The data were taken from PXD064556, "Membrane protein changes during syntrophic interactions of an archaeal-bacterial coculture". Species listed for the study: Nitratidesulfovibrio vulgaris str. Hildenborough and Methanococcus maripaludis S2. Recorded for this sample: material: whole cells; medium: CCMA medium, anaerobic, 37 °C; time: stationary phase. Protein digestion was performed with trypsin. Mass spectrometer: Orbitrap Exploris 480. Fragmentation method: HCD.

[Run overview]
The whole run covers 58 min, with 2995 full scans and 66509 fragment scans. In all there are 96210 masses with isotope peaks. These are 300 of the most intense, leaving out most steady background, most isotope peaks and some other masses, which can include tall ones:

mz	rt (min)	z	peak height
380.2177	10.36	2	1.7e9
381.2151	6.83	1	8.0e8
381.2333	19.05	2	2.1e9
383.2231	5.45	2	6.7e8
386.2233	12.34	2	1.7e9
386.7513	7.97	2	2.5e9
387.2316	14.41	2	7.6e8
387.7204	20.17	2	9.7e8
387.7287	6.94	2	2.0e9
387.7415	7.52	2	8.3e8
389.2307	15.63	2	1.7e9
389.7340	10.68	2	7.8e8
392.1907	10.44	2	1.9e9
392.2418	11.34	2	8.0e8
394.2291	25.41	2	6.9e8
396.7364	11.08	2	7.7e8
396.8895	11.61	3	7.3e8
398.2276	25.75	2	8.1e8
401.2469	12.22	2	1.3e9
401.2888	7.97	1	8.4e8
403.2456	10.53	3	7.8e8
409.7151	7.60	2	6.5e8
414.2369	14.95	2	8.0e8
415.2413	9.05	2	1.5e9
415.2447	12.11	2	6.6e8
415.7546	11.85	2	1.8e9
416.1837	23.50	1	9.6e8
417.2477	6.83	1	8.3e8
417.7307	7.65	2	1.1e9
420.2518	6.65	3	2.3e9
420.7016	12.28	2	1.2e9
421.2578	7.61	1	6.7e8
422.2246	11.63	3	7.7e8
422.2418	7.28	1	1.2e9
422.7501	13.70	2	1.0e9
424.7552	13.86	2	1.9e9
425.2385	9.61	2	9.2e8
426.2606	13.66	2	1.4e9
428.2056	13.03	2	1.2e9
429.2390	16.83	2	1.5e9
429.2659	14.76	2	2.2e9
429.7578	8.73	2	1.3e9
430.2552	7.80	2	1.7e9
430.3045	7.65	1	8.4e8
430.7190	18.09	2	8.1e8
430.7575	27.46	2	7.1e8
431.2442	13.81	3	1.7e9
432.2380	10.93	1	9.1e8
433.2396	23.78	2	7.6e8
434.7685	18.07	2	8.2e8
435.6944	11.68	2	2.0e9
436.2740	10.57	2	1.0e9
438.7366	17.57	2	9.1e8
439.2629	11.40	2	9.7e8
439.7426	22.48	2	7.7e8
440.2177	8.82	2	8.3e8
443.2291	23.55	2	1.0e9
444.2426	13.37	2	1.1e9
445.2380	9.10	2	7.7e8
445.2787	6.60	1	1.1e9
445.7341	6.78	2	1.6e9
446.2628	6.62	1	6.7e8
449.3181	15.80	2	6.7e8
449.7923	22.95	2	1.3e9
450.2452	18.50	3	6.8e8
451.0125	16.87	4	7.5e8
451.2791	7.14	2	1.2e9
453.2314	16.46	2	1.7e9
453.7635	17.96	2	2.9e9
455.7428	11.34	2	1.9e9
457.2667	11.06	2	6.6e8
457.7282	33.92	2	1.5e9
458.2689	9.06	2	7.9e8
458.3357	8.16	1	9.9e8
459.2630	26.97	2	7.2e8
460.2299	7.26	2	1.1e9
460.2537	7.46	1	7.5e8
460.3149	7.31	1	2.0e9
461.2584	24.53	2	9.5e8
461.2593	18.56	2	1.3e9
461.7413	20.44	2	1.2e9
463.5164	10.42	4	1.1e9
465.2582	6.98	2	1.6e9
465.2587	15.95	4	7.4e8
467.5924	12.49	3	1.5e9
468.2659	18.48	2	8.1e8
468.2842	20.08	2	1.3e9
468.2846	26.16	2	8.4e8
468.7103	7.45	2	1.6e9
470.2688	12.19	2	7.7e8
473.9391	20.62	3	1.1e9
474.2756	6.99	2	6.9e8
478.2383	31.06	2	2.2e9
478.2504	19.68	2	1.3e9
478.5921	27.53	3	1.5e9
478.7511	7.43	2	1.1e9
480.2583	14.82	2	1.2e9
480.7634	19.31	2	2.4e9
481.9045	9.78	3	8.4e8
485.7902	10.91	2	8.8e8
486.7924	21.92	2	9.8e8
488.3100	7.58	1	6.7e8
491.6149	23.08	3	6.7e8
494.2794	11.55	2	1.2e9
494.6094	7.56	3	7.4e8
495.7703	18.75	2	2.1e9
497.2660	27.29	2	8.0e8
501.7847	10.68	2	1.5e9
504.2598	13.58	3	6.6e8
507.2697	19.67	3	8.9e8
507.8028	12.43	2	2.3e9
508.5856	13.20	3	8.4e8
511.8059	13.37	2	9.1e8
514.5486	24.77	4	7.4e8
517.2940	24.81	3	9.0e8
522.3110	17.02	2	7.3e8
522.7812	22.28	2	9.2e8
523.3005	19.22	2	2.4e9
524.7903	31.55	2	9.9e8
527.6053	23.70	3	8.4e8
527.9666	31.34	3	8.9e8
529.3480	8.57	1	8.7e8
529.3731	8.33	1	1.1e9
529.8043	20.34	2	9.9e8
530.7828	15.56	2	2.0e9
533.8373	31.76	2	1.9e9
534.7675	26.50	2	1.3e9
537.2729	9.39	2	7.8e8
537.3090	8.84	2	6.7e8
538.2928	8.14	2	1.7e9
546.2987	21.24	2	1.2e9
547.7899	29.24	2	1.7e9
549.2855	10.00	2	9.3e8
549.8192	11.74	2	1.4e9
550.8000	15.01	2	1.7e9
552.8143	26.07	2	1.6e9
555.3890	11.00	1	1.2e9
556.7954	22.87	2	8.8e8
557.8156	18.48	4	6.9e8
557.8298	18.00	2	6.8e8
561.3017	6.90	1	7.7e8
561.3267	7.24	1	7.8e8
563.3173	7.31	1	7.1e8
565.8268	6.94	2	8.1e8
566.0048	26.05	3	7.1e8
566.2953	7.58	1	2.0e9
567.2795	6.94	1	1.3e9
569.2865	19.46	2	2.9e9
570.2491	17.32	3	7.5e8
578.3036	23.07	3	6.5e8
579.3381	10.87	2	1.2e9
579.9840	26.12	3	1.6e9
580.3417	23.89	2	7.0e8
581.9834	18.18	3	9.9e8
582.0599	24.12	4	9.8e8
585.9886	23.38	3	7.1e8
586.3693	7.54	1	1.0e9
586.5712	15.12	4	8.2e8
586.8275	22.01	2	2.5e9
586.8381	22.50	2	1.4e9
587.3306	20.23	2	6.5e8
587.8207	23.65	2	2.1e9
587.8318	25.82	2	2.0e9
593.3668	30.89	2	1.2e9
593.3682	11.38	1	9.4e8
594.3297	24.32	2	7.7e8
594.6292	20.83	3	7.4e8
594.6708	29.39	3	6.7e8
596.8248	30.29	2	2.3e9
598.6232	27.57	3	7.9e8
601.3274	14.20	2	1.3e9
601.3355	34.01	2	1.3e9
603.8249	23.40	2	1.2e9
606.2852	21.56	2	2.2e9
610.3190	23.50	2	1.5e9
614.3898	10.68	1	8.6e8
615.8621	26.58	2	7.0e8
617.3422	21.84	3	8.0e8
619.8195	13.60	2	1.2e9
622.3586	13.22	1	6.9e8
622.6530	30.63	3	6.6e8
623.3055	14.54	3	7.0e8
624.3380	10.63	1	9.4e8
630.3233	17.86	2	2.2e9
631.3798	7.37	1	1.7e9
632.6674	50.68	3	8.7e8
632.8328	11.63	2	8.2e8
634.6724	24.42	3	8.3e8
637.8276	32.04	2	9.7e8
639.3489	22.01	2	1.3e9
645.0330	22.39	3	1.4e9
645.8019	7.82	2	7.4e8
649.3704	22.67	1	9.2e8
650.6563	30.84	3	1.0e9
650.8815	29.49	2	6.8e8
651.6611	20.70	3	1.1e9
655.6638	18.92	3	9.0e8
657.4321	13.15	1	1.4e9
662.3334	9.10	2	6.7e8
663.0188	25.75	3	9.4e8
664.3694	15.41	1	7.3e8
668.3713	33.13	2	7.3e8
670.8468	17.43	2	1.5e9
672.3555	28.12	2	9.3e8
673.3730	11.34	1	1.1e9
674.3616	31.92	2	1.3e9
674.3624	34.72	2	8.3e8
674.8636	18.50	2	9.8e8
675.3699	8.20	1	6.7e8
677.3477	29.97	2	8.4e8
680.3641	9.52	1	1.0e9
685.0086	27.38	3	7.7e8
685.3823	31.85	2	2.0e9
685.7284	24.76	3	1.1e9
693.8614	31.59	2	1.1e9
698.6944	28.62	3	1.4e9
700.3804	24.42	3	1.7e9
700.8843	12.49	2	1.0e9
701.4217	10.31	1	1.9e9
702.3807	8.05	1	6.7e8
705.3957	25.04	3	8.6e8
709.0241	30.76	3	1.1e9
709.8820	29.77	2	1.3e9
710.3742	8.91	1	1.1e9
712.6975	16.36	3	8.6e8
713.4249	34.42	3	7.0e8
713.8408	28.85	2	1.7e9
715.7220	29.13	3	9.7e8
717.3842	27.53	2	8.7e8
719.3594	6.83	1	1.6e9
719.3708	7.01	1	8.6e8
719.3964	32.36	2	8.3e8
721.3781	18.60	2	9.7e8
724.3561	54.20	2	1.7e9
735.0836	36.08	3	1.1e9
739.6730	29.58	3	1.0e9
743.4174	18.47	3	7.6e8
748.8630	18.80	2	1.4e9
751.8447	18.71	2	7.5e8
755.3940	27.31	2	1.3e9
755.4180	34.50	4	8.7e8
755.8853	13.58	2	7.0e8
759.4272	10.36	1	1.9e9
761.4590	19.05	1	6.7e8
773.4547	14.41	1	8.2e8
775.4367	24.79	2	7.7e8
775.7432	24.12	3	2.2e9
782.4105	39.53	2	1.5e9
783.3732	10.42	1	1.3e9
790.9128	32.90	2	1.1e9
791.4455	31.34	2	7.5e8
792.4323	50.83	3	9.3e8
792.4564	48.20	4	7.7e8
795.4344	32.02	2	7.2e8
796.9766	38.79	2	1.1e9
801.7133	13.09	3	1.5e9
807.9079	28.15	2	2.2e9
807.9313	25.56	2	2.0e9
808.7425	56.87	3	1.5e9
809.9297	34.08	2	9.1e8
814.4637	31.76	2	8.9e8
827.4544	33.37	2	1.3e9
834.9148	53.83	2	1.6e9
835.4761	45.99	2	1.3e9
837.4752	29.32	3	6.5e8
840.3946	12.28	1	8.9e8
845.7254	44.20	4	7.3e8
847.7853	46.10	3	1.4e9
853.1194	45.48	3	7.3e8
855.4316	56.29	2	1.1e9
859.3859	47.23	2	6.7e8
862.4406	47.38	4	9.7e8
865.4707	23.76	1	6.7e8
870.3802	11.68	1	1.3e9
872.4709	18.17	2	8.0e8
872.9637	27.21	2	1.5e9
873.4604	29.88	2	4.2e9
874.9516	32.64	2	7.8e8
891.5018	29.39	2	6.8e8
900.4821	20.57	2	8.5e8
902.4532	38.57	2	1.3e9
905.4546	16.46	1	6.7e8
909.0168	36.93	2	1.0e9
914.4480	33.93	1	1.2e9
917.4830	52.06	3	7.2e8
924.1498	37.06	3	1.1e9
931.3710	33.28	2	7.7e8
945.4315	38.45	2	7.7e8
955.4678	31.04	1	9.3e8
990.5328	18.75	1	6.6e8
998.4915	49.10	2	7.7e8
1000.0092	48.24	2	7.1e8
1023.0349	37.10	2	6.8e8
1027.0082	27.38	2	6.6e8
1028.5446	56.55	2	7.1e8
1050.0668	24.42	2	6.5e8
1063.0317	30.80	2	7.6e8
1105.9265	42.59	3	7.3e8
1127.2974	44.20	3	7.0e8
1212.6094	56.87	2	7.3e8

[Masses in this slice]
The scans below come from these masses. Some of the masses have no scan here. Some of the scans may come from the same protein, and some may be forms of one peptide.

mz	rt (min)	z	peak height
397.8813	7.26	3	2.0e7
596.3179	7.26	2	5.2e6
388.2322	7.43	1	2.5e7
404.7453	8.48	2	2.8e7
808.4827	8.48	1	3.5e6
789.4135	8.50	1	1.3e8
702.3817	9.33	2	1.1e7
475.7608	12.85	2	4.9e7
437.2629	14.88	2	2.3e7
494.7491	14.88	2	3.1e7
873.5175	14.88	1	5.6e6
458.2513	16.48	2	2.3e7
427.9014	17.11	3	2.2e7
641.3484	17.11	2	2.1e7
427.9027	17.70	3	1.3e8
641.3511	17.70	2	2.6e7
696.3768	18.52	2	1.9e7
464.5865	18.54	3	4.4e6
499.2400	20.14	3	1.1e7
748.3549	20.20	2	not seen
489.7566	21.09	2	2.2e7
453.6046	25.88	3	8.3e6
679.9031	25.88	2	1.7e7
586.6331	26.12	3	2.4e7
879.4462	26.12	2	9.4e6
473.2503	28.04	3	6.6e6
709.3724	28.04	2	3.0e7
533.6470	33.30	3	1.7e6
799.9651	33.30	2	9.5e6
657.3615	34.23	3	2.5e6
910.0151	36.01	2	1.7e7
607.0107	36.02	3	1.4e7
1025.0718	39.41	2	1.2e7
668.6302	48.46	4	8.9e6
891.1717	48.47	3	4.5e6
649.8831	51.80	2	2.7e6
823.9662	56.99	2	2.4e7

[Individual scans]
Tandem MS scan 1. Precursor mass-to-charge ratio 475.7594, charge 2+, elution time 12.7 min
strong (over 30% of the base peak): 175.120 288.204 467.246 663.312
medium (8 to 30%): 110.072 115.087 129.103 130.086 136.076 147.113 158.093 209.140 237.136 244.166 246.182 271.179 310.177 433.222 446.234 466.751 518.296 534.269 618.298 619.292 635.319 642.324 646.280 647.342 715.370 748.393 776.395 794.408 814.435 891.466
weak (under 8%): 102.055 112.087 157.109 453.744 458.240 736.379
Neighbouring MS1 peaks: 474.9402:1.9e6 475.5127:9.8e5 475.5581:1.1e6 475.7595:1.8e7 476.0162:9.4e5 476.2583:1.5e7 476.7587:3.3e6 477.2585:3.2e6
What each peak is:
b5 663.312
y2 288.204
parent-17^2 467.246
y1 175.120
y6 794.408
a5 635.319
b6 776.395
b5-17 646.280
y1-17 158.093
y4 518.296
y5 647.342
y2-17 271.179
b3 433.222
b4 534.269
parent-18^2 466.751
y1-18 157.109
imm R-17 112.087
imm E 102.055
Shortlist:
1) RFETELR (confidence 0.99)
Source protein: Sensory/regulatory protein RpfC (DVU_3045, Q726R1, Nitratidesulfovibrio vulgaris)

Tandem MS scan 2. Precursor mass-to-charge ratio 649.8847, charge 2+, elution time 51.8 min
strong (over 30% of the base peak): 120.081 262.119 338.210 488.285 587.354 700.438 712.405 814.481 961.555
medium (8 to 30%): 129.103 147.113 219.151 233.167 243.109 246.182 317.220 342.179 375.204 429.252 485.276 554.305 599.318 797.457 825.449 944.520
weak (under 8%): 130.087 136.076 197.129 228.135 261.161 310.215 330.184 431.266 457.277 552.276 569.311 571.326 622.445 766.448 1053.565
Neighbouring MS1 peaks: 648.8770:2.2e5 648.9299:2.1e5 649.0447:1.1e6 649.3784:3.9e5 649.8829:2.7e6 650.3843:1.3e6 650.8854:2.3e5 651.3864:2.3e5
What each peak is:
y5 488.285
imm F 120.081
y6 587.354
y8 814.481
y7 700.438
b3 338.210
b6 712.405
y9 961.555
int FN 262.119
int LFN 375.204
y8-17 797.457
y1 147.113
int LF-28 233.167
y9-17 944.520
b5 599.318
b4 485.276
y2 246.182
y1-18 129.103
int GNA 243.109
int VGNA 342.179
y3 317.220
int LF 261.161
int NL 228.135
y1-17 130.087
y4 431.266
a2 197.129
a3 310.215
b10 1053.565
a5 571.326
Shortlist:
1) (-17.03)-QILFNLVGNAVK (confidence 0.99)
Source protein: Sensory/regulatory protein RpfC (DVU_3045, Q726R1, Nitratidesulfovibrio vulgaris)

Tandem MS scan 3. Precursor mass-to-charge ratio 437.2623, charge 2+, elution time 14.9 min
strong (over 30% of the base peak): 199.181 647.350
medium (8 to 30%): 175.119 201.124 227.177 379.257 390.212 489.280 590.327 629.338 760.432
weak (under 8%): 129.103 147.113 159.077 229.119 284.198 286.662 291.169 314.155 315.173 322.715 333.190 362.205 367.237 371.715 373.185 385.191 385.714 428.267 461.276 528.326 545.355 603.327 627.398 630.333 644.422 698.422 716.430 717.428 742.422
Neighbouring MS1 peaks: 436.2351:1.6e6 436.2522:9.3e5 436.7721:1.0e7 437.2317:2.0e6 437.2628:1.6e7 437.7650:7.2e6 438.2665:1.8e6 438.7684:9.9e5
What each peak is:
y7 647.350
a2 199.181
y4 390.212
y8 760.432
y5 489.280
b2 227.177
int TV 201.124
y7-18 629.338
y1 175.119
y6 590.327
y8-18^2 371.715
y8-18 742.422
b3 284.198
y3 333.190
y4-17 373.185
int GT 159.077
b4-18 367.237
y6-18^2 286.662
Shortlist:
1) LLGTVGTGR (confidence 0.99)
Source protein: Sensory/regulatory protein RpfC (DVU_3045, Q726R1, Nitratidesulfovibrio vulgaris)

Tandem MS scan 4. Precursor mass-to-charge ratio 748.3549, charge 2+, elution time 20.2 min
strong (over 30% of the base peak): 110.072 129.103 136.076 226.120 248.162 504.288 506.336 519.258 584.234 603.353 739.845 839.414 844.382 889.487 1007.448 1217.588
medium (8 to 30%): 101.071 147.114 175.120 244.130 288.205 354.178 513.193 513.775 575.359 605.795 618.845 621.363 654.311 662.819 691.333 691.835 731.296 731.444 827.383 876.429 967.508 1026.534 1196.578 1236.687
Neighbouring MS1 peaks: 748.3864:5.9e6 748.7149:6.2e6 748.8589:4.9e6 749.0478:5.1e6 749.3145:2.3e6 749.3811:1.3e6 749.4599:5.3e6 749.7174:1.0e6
What each peak is:
parent-17^2 739.845
y7 839.414
y11 1196.578
y2 288.205
y1 175.120
y13^2 M+1 691.835
y13^2 691.333
y12^2 662.819
y8 967.508
y12-17^2 654.311
imm Q 101.071
Shortlist:
1) NGQGGDKGFSMELR (confidence 0.99)
Source protein: Sensory/regulatory protein RpfC (DVU_3045, Q726R1, Nitratidesulfovibrio vulgaris)
Another precursor seems to contribute: KQDGNETAYPIHPSNVMITK (3+, m/z 748.38): y1 147.114, y2 248.162, b8 844.382, y8 889.487, b9 1007.448, b11 1217.588, y11 1236.687

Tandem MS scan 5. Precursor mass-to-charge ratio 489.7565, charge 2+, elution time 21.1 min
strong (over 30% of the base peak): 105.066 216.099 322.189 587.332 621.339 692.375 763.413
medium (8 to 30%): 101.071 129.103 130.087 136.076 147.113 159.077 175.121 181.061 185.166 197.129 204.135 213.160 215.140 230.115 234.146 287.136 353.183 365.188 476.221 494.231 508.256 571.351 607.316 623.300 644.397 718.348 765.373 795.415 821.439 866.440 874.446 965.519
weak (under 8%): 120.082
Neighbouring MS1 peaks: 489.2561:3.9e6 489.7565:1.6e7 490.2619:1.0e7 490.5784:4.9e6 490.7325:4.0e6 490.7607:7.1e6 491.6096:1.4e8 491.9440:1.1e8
What each peak is:
y7 763.413
y2 322.189
b2 216.099
y6 692.375
y5 621.339
b3 287.136
y4 508.256
imm Q 101.071
y1 175.121
y8-17 874.446
imm F 120.082
Shortlist:
1) SQAALADFR (confidence 0.99)
Source protein: Sensory/regulatory protein RpfC (DVU_3045, Q726R1, Nitratidesulfovibrio vulgaris)

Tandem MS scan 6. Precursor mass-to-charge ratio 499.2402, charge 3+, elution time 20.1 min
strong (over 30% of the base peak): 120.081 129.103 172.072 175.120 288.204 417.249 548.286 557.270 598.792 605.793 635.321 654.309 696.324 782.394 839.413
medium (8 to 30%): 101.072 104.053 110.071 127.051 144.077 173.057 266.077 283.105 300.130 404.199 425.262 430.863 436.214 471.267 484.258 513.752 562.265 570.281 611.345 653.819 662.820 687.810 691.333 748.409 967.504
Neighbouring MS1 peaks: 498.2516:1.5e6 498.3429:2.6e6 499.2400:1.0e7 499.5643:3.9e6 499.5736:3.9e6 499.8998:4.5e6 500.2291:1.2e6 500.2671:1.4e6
The same neutral mass as scan 4, at another charge and at about the same time. Recurring here: scan 4's y1, y2, y7, y8, y12^2 and y13^2.
What each peak is:
y11^2 598.792
y7 839.413
y5 635.321
y2 288.204
y12-17^2 654.309
y4 548.286
y1 175.120
imm F 120.081
b2 172.072
y3 417.249
y6 782.394
y13^2 691.333
imm Q 101.072
y8^2 484.258
y12-18^2 653.819
y10^2 570.281
y12^2 662.820
a2 144.077
imm M 104.053
b3 300.130
int GD 173.057
b3-17 283.105
y8 967.504
Shortlist:
1) NGQGGDKGFSMELR (confidence 0.99)
Source protein: Sensory/regulatory protein RpfC (DVU_3045, Q726R1, Nitratidesulfovibrio vulgaris)

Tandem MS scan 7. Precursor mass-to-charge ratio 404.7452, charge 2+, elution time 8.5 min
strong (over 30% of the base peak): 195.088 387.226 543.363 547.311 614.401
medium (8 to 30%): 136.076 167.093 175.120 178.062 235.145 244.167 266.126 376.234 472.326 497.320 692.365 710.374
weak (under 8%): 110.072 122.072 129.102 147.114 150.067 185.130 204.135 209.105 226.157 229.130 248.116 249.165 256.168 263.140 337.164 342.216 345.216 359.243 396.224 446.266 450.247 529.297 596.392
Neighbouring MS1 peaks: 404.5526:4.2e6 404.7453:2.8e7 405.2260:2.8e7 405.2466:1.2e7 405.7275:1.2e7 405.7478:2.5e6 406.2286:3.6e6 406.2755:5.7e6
What each peak is:
y6 614.401
b2 195.088
y5 543.363
a2 167.093
b3 266.126
y1 175.120
y4 472.326
y7^2 376.234
imm H 110.072
y3 359.243
b4 337.164
b3-18 248.116
int HA 209.105
y3-17 342.216
b5 450.247
int AAI 256.168
int AI 185.130
y2-17 229.130
Shortlist:
1) GHAAIIAR (confidence 0.99)
Source protein: Sensory/regulatory protein RpfC (DVU_3045, Q726R1, Nitratidesulfovibrio vulgaris)
Another precursor seems to contribute: VYTTTPK (2+, m/z 405.23): y1 147.114, y2 244.167, b2 263.140, y3 345.216, y4 446.266, y5 547.311, y6 710.374

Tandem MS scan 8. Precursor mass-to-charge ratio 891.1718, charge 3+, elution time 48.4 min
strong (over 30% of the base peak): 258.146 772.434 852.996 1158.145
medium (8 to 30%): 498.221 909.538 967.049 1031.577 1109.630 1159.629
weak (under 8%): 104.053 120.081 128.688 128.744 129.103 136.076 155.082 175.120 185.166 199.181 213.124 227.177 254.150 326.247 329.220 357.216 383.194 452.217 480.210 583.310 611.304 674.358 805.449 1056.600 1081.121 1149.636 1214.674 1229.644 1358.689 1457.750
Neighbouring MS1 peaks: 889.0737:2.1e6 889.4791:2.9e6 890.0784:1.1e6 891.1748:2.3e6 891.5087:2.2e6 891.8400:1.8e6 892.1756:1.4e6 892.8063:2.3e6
What each peak is:
y21^2 1158.145
b3 258.146
y15^2 852.996
y16^2 909.538
y18^2 1031.577
y17^2 967.049
y20^2 1109.630
int PGVED 498.221
b4 357.216
a4 329.220
int PG 155.082
y21-17^2 1149.636
int PGVE 383.194
y1 175.120
int VPG 254.150
int PGVEDI 611.304
Shortlist:
1) SGLVPGVEDIPVLALTAHVLTEERR (confidence 0.90)
Source protein: Sensory/regulatory protein RpfC (DVU_3045, Q726R1, Nitratidesulfovibrio vulgaris)
Another precursor seems to contribute: ILVVEDDEDILQLLR (2+, m/z 892.01): b2 227.177, b3 326.247, y10 1229.644, y11 1358.689, y12 1457.750

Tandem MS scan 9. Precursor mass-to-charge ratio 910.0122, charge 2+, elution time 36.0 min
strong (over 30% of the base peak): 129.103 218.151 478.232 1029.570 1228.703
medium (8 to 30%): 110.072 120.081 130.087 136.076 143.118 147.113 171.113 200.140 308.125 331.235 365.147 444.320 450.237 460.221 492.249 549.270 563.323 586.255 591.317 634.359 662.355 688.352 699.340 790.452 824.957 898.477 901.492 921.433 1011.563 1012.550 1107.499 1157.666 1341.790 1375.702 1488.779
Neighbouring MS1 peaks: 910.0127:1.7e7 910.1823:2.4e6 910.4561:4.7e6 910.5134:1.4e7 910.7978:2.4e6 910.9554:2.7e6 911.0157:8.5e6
What each peak is:
y9 1029.570
y1-18 129.103
y2 218.151
y11 1228.703
b5 478.232
y10 1157.666
a5 450.237
b13 1375.702
y1 147.113
y3 331.235
a2 143.118
b7 662.355
y4 444.320
b6 591.317
y15^2 824.957
int PLEMD 586.255
y12 1341.790
y9-18 1011.563
y2-18 200.140
a6 563.323
a7 634.359
int SGY 308.125
b13^2 688.352
imm Y 136.076
b2 171.113
int PLEMDI 699.340
b14 1488.779
y1-17 130.087
b5-18 460.221
parent-17^2 901.492
y9-17 1012.550
b8 790.452
Shortlist:
1) GISGYLAKPLEMDILAK (confidence 0.99)
Source protein: Sensory/regulatory protein RpfC (DVU_3045, Q726R1, Nitratidesulfovibrio vulgaris)

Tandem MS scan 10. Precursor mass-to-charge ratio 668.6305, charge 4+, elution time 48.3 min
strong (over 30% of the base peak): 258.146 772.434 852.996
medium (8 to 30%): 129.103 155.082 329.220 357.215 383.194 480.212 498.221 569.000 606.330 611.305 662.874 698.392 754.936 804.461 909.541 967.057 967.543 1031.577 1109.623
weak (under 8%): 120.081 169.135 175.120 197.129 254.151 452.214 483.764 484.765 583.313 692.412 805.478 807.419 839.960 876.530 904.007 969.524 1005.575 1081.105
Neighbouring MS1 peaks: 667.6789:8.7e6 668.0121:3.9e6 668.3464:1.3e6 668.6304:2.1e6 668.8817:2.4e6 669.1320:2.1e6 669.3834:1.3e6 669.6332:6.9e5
Same neutral mass as scan 8, in a different charge state and at about the same time. Shared peaks include scan 8's b3, b4, y1, y15^2, y16^2, y17^2, y18^2 and y20^2.
What each peak is:
y15^2 852.996
b3 258.146
y21^3 772.434
y13^2 754.936
int PGVED 498.221
y12^2 698.392
y18^2 1031.577
y17^2 967.057
y16^2 909.541
int PGVEDI 611.305
y20^2 1109.623
int PG 155.082
int PGVE 383.194
b4 357.215
y11^2 662.874
y15^3 569.000
y14^2 804.461
y10^2 606.330
a4 329.220
int VPG 254.151
int VP-28 169.135
y1 175.120
y19^2 1081.105
int VP 197.129
Shortlist:
1) SGLVPGVEDIPVLALTAHVLTEERR (confidence 0.99)
Source protein: Sensory/regulatory protein RpfC (DVU_3045, Q726R1, Nitratidesulfovibrio vulgaris)

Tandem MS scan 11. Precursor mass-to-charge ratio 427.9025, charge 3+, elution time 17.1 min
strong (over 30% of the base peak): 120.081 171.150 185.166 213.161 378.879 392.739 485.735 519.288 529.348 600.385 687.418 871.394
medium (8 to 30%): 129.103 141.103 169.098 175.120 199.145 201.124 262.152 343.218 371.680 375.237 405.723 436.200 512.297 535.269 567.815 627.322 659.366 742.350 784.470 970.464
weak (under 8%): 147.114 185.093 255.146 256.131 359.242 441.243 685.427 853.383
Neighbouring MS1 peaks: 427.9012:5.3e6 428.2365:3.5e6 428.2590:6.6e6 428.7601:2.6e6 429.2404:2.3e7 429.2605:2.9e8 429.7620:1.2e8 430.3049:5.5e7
What each peak is:
y7 871.394
a2 185.166
y8^2 485.735
b2 213.161
y4 512.297
y6 742.350
y8 970.464
y1 175.120
y7^2 436.200
y9^2 535.269
y5 627.322
y3 375.237
y2 262.152
y6^2 371.680
y7-18 853.383
Shortlist:
1) VLVVEDDHISR (confidence 0.99)
Source protein: Sensory/regulatory protein RpfC (DVU_3045, Q726R1, Nitratidesulfovibrio vulgaris)
Another precursor seems to contribute: APSAGLALR (2+, m/z 428.26): b2 169.098, b3 256.131, y3 359.242, y5 529.348, y6 600.385, y7 687.418, y8 784.470

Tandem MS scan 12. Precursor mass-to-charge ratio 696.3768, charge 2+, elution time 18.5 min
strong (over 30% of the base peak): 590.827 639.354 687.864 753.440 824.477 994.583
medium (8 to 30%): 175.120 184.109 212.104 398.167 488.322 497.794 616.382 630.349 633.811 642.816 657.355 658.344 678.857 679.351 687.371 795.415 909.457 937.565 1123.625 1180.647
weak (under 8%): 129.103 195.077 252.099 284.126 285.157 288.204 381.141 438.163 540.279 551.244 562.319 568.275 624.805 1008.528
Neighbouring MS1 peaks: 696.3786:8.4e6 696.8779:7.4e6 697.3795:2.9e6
What each peak is:
y12^2 639.354
parent-17^2 687.864
y9 994.583
y7 824.477
y6 753.440
y11^2 590.827
y11 1180.647
parent-18^2 687.371
y10 1123.625
y5 616.382
b2 212.104
y12-18^2 630.349
y1 175.120
y9^2 497.794
y4 488.322
y8 937.565
a2 184.109
b4 398.167
b5-17 438.163
y2 288.204
b4-17 381.141
y10^2 562.319
int PGE 284.126
b6-17 551.244
b3-17 252.099
a6 540.279
b6 568.275
b2-17 195.077
Shortlist:
1) NPGEGLAHQSLLR (confidence 0.99)
Source protein: Sensory/regulatory protein RpfC (DVU_3045, Q726R1, Nitratidesulfovibrio vulgaris)

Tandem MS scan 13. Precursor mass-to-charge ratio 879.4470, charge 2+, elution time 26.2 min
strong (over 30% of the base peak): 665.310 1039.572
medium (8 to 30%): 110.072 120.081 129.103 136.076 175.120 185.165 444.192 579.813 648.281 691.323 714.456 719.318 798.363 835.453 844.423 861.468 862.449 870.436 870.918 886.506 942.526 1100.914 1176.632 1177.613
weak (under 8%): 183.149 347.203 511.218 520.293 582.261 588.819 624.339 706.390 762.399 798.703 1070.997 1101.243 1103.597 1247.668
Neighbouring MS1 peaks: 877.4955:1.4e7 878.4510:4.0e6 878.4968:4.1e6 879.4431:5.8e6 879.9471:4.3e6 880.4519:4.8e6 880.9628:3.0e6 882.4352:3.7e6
What each peak is:
y9 1039.572
b6 719.318
imm H 110.072
a6 691.323
y1 175.120
y10 1176.632
parent-18^2 870.436
imm Y 136.076
y10-18^2 579.813
imm F 120.081
b7-18 798.363
y8 942.526
y13^2 762.399
b5 582.261
y9^2 520.293
y6 706.390
y11 1247.668
y11^2 624.339
b4 511.218
y10^2 588.819
Shortlist:
1) AYFEAHPHVLAEFAR (confidence 0.99)
Source protein: Sensory/regulatory protein RpfC (DVU_3045, Q726R1, Nitratidesulfovibrio vulgaris)

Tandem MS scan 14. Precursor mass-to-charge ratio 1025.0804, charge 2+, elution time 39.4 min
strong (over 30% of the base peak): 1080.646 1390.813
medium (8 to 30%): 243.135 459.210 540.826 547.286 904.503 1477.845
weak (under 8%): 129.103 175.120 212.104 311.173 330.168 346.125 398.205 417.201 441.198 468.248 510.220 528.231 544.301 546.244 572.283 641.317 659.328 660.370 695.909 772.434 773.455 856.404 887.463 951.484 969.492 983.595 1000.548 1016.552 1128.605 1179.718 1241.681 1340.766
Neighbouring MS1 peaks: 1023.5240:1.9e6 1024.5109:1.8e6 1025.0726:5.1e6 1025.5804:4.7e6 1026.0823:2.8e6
What each peak is:
y10 1080.646
y13 1390.813
y14 1477.845
b4 459.210
y10^2 540.826
b2 243.135
y5 547.286
b9 969.492
y9 983.595
b6 659.328
b6-18 641.317
int PNV 311.173
int SPNV 398.205
y11 1179.718
y6 660.370
int TDI 330.168
int PN 212.104
int ETD 346.125
y7 773.455
parent-17^2 1016.552
int TDIS 417.201
b4-18 441.198
y1 175.120
b9-18 951.484
y13^2 695.909
Shortlist:
1) IETDISPNVPPLLIGDVTR (confidence 0.90)
Source protein: Sensory/regulatory protein RpfC (DVU_3045, Q726R1, Nitratidesulfovibrio vulgaris)

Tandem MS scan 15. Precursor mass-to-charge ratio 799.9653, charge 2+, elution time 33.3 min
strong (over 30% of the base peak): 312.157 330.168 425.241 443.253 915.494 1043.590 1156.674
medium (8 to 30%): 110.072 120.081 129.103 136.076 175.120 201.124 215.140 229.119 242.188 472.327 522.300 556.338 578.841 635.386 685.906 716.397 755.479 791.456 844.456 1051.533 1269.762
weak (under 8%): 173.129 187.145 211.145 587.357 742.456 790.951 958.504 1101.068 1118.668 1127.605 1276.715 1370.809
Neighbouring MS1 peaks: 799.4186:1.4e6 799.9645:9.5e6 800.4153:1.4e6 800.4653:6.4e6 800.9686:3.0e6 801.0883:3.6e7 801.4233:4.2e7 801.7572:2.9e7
What each peak is:
y8 915.494
y9 1043.590
b4-18 425.241
b3 330.168
y10 1156.674
b4 443.253
b3-18 312.157
y7 844.456
a2 201.124
y12^2 685.906
y4 472.327
y9^2 522.300
y1 175.120
b2 229.119
y10^2 578.841
b5 556.338
parent-17^2 791.456
y11 1269.762
y6 716.397
int IT 215.140
y11^2 635.386
int LK 242.188
y12 1370.809
y5 587.357
parent-18^2 790.951
y13^2 742.456
int IT-28 187.145
b10 1127.605
Shortlist:
1) DITLLKAQEDALLR (confidence 0.99)
Source protein: Sensory/regulatory protein RpfC (DVU_3045, Q726R1, Nitratidesulfovibrio vulgaris)

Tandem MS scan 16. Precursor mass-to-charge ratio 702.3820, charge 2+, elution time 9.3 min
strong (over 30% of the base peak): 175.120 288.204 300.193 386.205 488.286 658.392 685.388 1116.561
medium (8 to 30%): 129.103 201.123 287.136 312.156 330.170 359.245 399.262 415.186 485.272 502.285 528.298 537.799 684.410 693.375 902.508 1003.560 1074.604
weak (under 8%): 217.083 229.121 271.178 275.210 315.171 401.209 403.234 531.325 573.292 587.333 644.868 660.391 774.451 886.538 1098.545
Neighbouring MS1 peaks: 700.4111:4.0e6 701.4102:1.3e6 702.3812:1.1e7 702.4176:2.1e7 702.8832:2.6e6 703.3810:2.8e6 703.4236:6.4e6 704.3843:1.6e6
What each peak is:
y1 175.120
y2 288.204
y3-17 386.205
b11 1116.561
y8 902.508
y9 1003.560
int DI-28 201.123
parent-18^2 693.375
y10 1074.604
b3-18 312.156
y9^2 502.285
b3 330.170
y10^2 537.799
y2-17 271.178
int AKD 315.171
y12^2 644.868
y4 531.325
b2 217.083
y3 403.234
y6 774.451
b4 401.209
int DI 229.121
b11-18 1098.545
Shortlist:
1) DTLATGAKDKDIR (confidence 0.99)
Source protein: Sensory/regulatory protein RpfC (DVU_3045, Q726R1, Nitratidesulfovibrio vulgaris)

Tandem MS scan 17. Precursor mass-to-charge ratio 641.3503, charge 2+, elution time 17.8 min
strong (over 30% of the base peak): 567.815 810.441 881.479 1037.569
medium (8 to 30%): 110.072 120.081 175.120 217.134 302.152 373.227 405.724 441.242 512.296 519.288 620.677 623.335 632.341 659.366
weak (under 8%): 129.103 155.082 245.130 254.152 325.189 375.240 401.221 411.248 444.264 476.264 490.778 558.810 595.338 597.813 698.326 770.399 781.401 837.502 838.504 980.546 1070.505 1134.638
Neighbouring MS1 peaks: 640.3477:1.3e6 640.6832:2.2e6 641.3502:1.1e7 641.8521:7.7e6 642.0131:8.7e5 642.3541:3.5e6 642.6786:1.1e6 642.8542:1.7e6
The same neutral mass as scan 11, in a different charge state. Shared peaks include that scan's y1, y3 and y4.
What each peak is:
parent-18^2 632.341
y1 175.120
y4 512.296
imm H 110.072
y3 375.240
b7 770.399
Shortlist:
1) VLVVEDDHISR (confidence 0.90)
Source protein: Sensory/regulatory protein RpfC (DVU_3045, Q726R1, Nitratidesulfovibrio vulgaris)

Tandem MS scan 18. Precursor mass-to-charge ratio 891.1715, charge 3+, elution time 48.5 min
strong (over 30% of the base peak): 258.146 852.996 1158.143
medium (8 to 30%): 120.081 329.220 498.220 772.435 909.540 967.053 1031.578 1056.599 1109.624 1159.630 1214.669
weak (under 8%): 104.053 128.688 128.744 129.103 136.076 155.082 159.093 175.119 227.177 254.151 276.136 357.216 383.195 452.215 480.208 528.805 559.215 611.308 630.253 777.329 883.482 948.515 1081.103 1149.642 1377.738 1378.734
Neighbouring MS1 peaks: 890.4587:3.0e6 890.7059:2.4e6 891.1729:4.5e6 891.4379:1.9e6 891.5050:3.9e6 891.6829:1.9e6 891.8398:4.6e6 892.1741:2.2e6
The same neutral mass as scan 10, in a different charge state and at about the same time. The peaks in common include scan 10's b4, y1, y15^2, y16^2, y17^2, y18^2, y19^2 and y20^2.
What each peak is:
y21^2 1158.143
b3 258.146
y15^2 852.996
y16^2 909.540
y18^2 1031.578
y20^2 1109.624
int PGVED 498.220
y17^2 967.053
a4 329.220
b4 357.216
int PG 155.082
int PGVE 383.195
y21-17^2 1149.642
y12-17 1378.734
y19^2 1081.103
int PGVEDI 611.308
y1 175.119
int VPG 254.151
Shortlist:
1) SGLVPGVEDIPVLALTAHVLTEERR (confidence 0.90)
Source protein: Sensory/regulatory protein RpfC (DVU_3045, Q726R1, Nitratidesulfovibrio vulgaris)

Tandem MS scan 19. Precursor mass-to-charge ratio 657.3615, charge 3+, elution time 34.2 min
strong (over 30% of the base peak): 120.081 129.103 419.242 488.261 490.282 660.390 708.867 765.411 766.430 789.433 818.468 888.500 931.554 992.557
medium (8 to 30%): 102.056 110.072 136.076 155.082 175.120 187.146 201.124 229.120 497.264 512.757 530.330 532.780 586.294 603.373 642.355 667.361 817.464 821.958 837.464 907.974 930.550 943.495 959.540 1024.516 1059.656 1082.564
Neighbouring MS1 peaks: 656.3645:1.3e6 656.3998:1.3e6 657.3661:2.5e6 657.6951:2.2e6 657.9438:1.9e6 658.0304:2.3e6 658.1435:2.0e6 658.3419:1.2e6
What each peak is:
y7 789.433
y6 660.390
y8 888.500
y4 490.282
b7 766.430
y3 419.242
y1 175.120
imm H 110.072
imm Y 136.076
b6 667.361
b10-18^2 497.264
int VE-28 201.124
b8 837.464
int VE 229.120
b11-18^2 532.780
y9 959.540
y5 603.373
b11 1082.564
imm E 102.056
Shortlist:
1) LGHYPVVASSAVEGIAMLR (confidence 0.99)
Source protein: Sensory/regulatory protein RpfC (DVU_3045, Q726R1, Nitratidesulfovibrio vulgaris)

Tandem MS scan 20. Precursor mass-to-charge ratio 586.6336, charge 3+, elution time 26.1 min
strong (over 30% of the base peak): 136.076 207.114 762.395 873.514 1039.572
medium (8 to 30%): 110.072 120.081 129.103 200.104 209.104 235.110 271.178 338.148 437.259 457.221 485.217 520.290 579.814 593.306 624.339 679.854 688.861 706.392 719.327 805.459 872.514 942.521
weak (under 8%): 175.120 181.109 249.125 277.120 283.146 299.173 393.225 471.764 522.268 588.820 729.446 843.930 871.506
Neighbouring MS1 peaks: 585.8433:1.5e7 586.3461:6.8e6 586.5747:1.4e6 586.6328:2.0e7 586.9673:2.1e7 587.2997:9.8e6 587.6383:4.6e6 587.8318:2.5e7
Same neutral mass as scan 13, in a different charge state and at about the same time. Recurring here: scan 13's y1, y6, y8, y9, y9^2, y10^2, y11^2 and y13^2.
What each peak is:
y9 1039.572
y13^2 762.395
a2 207.114
imm Y 136.076
y6 706.392
y9^2 520.290
imm H 110.072
imm F 120.081
y12^2 688.861
b2 235.110
int FEAH 485.217
y5 593.306
y7 805.459
y10-18^2 579.814
y11^2 624.339
y8 942.521
int AH 209.104
y12-18^2 679.854
int EAH 338.148
y14^2 843.930
y10^2 588.820
y8^2 471.764
y1 175.120
int FE 277.120
int AH-28 181.109
y3 393.225
y4 522.268
int FE-28 249.125
Shortlist:
1) AYFEAHPHVLAEFAR (confidence 0.99)
Source protein: Sensory/regulatory protein RpfC (DVU_3045, Q726R1, Nitratidesulfovibrio vulgaris)

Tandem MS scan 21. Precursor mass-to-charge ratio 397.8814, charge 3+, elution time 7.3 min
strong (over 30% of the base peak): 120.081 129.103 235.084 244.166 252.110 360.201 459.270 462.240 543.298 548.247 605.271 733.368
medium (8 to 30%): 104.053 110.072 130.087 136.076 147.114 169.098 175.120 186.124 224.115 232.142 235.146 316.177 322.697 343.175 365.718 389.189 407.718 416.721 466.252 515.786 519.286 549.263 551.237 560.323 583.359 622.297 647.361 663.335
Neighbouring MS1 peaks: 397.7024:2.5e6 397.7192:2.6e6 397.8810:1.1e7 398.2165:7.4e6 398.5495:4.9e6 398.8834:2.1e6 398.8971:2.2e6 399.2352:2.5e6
What each peak is:
y3 360.201
y4 459.270
imm F 120.081
b4 548.247
b5 605.271
b6 733.368
y6^2 322.697
b7^2 416.721
y2 232.142
y3-17 343.175
y1 175.120
b7-18^2 407.718
Shortlist:
1) FREDGKVQGR (confidence 0.99)
Source protein: Sensory/regulatory protein RpfC (DVU_3045, Q726R1, Nitratidesulfovibrio vulgaris)

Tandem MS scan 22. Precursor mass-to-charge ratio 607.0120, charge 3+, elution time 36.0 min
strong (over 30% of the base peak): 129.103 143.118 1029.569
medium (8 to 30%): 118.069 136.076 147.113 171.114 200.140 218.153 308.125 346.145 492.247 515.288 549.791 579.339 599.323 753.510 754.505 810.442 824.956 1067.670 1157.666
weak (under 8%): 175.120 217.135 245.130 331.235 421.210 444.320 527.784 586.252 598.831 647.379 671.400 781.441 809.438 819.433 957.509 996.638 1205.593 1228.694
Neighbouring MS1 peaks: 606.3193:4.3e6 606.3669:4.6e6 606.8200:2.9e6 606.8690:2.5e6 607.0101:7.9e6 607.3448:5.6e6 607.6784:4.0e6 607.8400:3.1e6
The same neutral mass as scan 9, in a different charge state and at about the same time. Recurring here: scan 9's y1, y2, y3, y4, y9, y10, y11 and y15^2.
What each peak is:
a2 143.118
y9 1029.569
y1-18 129.103
y15^2 824.956
b2 171.114
imm Y 136.076
int SGY 308.125
y2-18 200.140
y2 218.153
y10^2 579.339
y10 1157.666
y1 147.113
y9^2 515.288
int ISGY 421.210
y12^2 671.400
y4 444.320
y11 1228.694
y14^2 781.441
y3 331.235
y7 819.433
int PLEMD 586.252
Shortlist:
1) GISGYLAKPLEMDILAK (confidence 0.99)
Source protein: Sensory/regulatory protein RpfC (DVU_3045, Q726R1, Nitratidesulfovibrio vulgaris)

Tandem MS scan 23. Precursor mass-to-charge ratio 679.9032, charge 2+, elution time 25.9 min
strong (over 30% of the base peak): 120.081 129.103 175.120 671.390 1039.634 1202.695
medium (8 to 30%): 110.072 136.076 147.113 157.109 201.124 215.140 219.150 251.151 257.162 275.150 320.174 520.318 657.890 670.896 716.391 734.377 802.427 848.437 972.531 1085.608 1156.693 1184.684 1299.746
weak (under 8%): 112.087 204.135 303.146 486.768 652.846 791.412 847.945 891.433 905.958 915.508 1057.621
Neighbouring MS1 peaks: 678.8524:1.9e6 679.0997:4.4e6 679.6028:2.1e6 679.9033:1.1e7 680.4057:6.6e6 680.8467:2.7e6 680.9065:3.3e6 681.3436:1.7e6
What each peak is:
parent-17^2 671.390
y1 175.120
y11 1039.634
y12 1202.695
b12 1184.684
b10 972.531
y1-18 157.109
parent-18^2 670.896
b11 1085.608
a12 1156.693
b2 320.174
y11^2 520.318
imm Y 136.076
y2-17 257.162
b8 802.427
b10^2 486.768
a11 1057.621
b2-17 303.146
imm R-17 112.087
b9 915.508
Shortlist:
1) RYPGTGLGLGIVR (confidence 0.99)
Source protein: Sensory/regulatory protein RpfC (DVU_3045, Q726R1, Nitratidesulfovibrio vulgaris)

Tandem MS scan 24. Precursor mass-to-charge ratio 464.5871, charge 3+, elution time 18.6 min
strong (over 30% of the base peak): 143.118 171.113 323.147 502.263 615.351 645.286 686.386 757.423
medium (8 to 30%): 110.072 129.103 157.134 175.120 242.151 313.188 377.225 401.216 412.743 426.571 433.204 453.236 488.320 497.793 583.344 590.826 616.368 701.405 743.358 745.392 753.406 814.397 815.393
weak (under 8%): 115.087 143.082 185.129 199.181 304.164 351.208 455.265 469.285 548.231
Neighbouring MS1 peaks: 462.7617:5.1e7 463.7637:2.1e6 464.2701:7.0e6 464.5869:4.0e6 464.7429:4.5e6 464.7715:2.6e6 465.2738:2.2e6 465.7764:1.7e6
Same neutral mass as scan 12, in a different charge state and at about the same time. The peaks in common include that scan's y1, y4, y5, y9^2 and y11^2.
What each peak is:
y5 616.368
y1 175.120
y11^2 590.826
imm H 110.072
y6^2 377.225
y9^2 497.793
y12^3 426.571
y4 488.320
y7^2 412.743
y8^2 469.285
Shortlist:
1) NPGEGLAHQSLLR (confidence 0.90)
Source protein: Sensory/regulatory protein RpfC (DVU_3045, Q726R1, Nitratidesulfovibrio vulgaris)
Another precursor seems to contribute: GIAALTPER (2+, m/z 464.27): b2 171.113, b3 242.151, y2 304.164, b4 313.188, y3 401.216, y4 502.263, y5 615.351, y6 686.386, y7 757.423

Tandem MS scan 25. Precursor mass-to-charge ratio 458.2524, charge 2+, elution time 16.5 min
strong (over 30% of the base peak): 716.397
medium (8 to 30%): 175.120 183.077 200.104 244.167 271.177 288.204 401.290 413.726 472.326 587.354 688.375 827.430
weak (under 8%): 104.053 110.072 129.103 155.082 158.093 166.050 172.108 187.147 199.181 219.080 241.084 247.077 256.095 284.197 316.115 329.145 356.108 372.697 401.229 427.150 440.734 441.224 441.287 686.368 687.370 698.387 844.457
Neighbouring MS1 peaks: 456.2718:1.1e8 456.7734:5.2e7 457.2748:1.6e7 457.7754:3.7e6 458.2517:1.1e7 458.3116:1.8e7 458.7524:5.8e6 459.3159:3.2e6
Against scan 15, the neutral mass is about 683.43 Da lighter. Shared peaks include scan 15's y1, y4, y5, y6 and y7.
What each peak is:
y6 716.397
y7-17 827.430
y5 587.354
b2 200.104
y4 472.326
y1 175.120
b2-17 183.077
y7-18^2 413.726
y2 288.204
y2-17 271.177
y3 401.290
y6-18 698.387
b4-17 427.150
a2 172.108
y1-17 158.093
int EDA 316.115
b3 329.145
y7 844.457
Shortlist:
1) AQEDALLR (confidence 0.99)
Source protein: Sensory/regulatory protein RpfC (DVU_3045, Q726R1, Nitratidesulfovibrio vulgaris)

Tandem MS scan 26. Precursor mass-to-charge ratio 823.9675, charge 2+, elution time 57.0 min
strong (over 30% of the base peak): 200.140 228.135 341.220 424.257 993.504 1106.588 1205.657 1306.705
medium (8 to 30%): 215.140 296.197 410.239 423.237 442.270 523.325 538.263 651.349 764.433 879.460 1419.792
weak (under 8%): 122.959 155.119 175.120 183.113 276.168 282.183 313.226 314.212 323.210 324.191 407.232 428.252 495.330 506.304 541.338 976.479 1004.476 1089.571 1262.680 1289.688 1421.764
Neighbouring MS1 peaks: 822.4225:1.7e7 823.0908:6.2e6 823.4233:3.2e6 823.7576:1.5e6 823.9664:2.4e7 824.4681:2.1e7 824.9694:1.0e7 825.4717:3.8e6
What each peak is:
y9 1106.588
y11 1306.705
a2 200.140
y8 993.504
b2 228.135
b3 341.220
y10 1205.657
b4-18 424.257
b5-18 523.325
y12 1419.792
y6 764.433
y3 423.237
b4 442.270
y7 879.460
y5 651.349
y4 538.263
int LT 215.140
b3-18 323.210
b5 541.338
y1 175.120
b3-17 324.191
y2 276.168
a3 313.226
y8-17 976.479
y11-17 1289.688
y9-17 1089.571
int TVIN 428.252
Shortlist:
1) NLLTVINDILDFTR (confidence 0.99)
Source protein: Sensory/regulatory protein RpfC (DVU_3045, Q726R1, Nitratidesulfovibrio vulgaris)

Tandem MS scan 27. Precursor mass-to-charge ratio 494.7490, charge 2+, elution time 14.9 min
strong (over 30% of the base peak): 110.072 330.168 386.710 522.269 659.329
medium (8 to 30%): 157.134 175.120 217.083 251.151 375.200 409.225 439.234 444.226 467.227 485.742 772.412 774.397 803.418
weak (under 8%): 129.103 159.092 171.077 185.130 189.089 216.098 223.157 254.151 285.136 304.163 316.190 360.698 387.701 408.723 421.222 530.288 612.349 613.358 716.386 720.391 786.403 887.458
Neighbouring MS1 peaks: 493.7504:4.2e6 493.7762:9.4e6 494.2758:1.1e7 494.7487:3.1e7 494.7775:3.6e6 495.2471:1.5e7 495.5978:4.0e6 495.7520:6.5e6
What each peak is:
y4 522.269
b3 330.168
y5 659.329
y6^2 386.710
imm H 110.072
y3 375.200
y1 175.120
b2 217.083
y6 772.412
y7^2 444.226
a4 439.234
b4 467.227
int LH 251.151
parent-18^2 485.742
a2 189.089
int HF 285.136
int LH-28 223.157
y2 304.163
Shortlist:
1) TDLHFAER (confidence 0.99)
Source protein: Sensory/regulatory protein RpfC (DVU_3045, Q726R1, Nitratidesulfovibrio vulgaris)

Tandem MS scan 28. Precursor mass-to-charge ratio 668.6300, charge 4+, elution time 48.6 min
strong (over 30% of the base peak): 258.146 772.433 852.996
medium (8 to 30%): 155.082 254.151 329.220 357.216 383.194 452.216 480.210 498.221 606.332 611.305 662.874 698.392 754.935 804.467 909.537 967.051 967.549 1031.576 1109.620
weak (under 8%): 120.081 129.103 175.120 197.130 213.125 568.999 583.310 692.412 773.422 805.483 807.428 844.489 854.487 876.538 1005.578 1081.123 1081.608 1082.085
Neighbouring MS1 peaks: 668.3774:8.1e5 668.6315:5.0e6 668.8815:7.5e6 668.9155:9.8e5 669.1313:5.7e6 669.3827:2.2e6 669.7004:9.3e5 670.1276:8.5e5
The same neutral mass as scan 18, in a different charge state and at about the same time. The peaks in common include that scan's b3, b4, y1, y15^2, y16^2, y17^2, y18^2 and y20^2.
What each peak is:
y15^2 852.996
b3 258.146
y21^3 772.433
y13^2 754.935
int PGVED 498.221
y12^2 698.392
y17^2 M+1 967.549
y18^2 1031.576
y16^2 909.537
y17^2 967.051
y11^2 662.874
int PGVEDI 611.305
b4 357.216
y20^2 1109.620
int PGVE 383.194
int PG 155.082
a4 329.220
y14^2 804.467
int VPG 254.151
y10^2 606.332
y15^3 568.999
y1 175.120
y15-17^2 844.489
int VP 197.130
Shortlist:
1) SGLVPGVEDIPVLALTAHVLTEERR (confidence 0.99)
Source protein: Sensory/regulatory protein RpfC (DVU_3045, Q726R1, Nitratidesulfovibrio vulgaris)

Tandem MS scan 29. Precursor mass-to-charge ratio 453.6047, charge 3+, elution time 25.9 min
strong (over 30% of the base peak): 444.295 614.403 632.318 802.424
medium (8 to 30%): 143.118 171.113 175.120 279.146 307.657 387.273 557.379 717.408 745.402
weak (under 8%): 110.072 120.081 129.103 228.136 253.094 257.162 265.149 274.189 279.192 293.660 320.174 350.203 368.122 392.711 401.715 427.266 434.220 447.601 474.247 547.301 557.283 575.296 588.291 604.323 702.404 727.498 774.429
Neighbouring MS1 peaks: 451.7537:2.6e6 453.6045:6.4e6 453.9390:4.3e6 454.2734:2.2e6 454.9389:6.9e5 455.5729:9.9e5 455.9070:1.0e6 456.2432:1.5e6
The same neutral mass as scan 23, at another charge and at about the same time. Recurring here: scan 23's b2, b8 and y1.
What each peak is:
y4 444.295
y6 614.403
b6 632.318
b8 802.424
y5 557.379
int GL-28 143.118
a7 717.408
y1 175.120
b6-18^2 307.657
b5-18^2 279.146
b7 745.402
y3 387.273
int GL 171.113
y2 274.189
a6 604.323
b4 474.247
b2 320.174
y2-17 257.162
b5 575.296
a8 774.429
b8^2 401.715
parent-18^3 447.601
b5-18 557.283
int GLG 228.136
y5^2 279.192
y4-17 427.266
a5 547.301
b8-18^2 392.711
Shortlist:
1) RYPGTGLGLGIVR (confidence 0.99)
Source protein: Sensory/regulatory protein RpfC (DVU_3045, Q726R1, Nitratidesulfovibrio vulgaris)

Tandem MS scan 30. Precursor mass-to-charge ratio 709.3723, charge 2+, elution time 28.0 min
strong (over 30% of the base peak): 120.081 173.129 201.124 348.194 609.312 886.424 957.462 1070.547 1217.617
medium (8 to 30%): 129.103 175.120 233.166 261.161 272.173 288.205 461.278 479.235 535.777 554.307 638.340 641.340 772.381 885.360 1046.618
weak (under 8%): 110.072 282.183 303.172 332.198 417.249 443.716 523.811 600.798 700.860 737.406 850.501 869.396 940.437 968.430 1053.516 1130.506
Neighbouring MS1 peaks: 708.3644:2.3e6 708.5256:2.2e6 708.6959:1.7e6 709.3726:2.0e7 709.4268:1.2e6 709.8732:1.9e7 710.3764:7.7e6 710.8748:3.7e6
What each peak is:
y8 957.462
y7 886.424
a2 173.129
b3 348.194
y9 1070.547
imm F 120.081
b2 201.124
y10 1217.617
y10^2 609.312
y5 641.340
y6 772.381
int IF-28 233.166
y9^2 535.777
int IF 261.161
y8^2 479.235
y2 288.205
y1 175.120
y4 554.307
b4 461.278
y8-17 940.437
y10-17^2 600.798
y3 417.249
y7^2 443.716
parent-17^2 700.860
y7-17 869.396
imm H 110.072
int FLA 332.198
y9-17 1053.516
Shortlist:
1) SIFLANMSHEIR (confidence 0.99)
Source protein: Sensory/regulatory protein RpfC (DVU_3045, Q726R1, Nitratidesulfovibrio vulgaris)

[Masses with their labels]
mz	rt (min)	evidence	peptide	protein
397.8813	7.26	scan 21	FREDGKVQGR	Sensory/regulatory protein RpfC (Q726R1)
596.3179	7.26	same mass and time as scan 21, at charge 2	FREDGKVQGR	Sensory/regulatory protein RpfC (Q726R1)
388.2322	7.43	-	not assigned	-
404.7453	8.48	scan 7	GHAAIIAR	Sensory/regulatory protein RpfC (Q726R1)
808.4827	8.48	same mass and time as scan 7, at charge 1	GHAAIIAR	Sensory/regulatory protein RpfC (Q726R1)
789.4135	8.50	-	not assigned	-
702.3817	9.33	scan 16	DTLATGAKDKDIR	Sensory/regulatory protein RpfC (Q726R1)
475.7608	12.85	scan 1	RFETELR	Sensory/regulatory protein RpfC (Q726R1)
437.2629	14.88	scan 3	LLGTVGTGR	Sensory/regulatory protein RpfC (Q726R1)
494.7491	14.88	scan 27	TDLHFAER	Sensory/regulatory protein RpfC (Q726R1)
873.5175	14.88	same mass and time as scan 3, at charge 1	LLGTVGTGR	Sensory/regulatory protein RpfC (Q726R1)
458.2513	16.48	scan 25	AQEDALLR	Sensory/regulatory protein RpfC (Q726R1)
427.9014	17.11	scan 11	VLVVEDDHISR	Sensory/regulatory protein RpfC (Q726R1)
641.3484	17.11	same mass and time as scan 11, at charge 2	VLVVEDDHISR	Sensory/regulatory protein RpfC (Q726R1)
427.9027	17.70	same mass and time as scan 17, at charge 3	VLVVEDDHISR	Sensory/regulatory protein RpfC (Q726R1)
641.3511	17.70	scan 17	VLVVEDDHISR	Sensory/regulatory protein RpfC (Q726R1)
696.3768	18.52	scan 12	NPGEGLAHQSLLR	Sensory/regulatory protein RpfC (Q726R1)
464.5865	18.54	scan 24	NPGEGLAHQSLLR	Sensory/regulatory protein RpfC (Q726R1)
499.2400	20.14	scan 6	NGQGGDKGFSMELR	Sensory/regulatory protein RpfC (Q726R1)
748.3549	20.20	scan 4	NGQGGDKGFSMELR	Sensory/regulatory protein RpfC (Q726R1)
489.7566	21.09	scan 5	SQAALADFR	Sensory/regulatory protein RpfC (Q726R1)
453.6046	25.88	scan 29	RYPGTGLGLGIVR	Sensory/regulatory protein RpfC (Q726R1)
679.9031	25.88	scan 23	RYPGTGLGLGIVR	Sensory/regulatory protein RpfC (Q726R1)
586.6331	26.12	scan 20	AYFEAHPHVLAEFAR	Sensory/regulatory protein RpfC (Q726R1)
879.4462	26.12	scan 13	AYFEAHPHVLAEFAR	Sensory/regulatory protein RpfC (Q726R1)
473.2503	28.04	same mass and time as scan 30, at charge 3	SIFLANMSHEIR	Sensory/regulatory protein RpfC (Q726R1)
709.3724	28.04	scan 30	SIFLANMSHEIR	Sensory/regulatory protein RpfC (Q726R1)
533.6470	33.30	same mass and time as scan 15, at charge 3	DITLLKAQEDALLR	Sensory/regulatory protein RpfC (Q726R1)
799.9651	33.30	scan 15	DITLLKAQEDALLR	Sensory/regulatory protein RpfC (Q726R1)
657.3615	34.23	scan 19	LGHYPVVASSAVEGIAMLR	Sensory/regulatory protein RpfC (Q726R1)
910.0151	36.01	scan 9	GISGYLAKPLEMDILAK	Sensory/regulatory protein RpfC (Q726R1)
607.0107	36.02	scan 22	GISGYLAKPLEMDILAK	Sensory/regulatory protein RpfC (Q726R1)
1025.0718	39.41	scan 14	IETDISPNVPPLLIGDVTR	Sensory/regulatory protein RpfC (Q726R1)
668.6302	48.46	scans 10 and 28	SGLVPGVEDIPVLALTAHVLTEERR	Sensory/regulatory protein RpfC (Q726R1)
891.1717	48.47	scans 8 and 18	SGLVPGVEDIPVLALTAHVLTEERR	Sensory/regulatory protein RpfC (Q726R1)
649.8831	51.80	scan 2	(-17.03)-QILFNLVGNAVK	Sensory/regulatory protein RpfC (Q726R1)
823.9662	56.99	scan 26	NLLTVINDILDFTR	Sensory/regulatory protein RpfC (Q726R1)

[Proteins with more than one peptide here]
- Scans 1, 2, 3, 4, 5, 6, 7, 8, 9, 10, 11, 12, 13, 14, 15, 16, 17, 18, 19, 20, 21, 22, 23, 24, 25, 26, 27, 28, 29 and 30: 21 peptides of Sensory/regulatory protein RpfC (DVU_3045, Q726R1, Nitratidesulfovibrio vulgaris). These scans cover residues 8-20, 182-196, 293-301, 347-354, 384-393, 411-433, 498-511, 552-558, 572-583, 618-631, 655-686, 689-700, 758-770, 820-830, 840-858, 885-909, 915-931 and 942-949 of its 955 residues.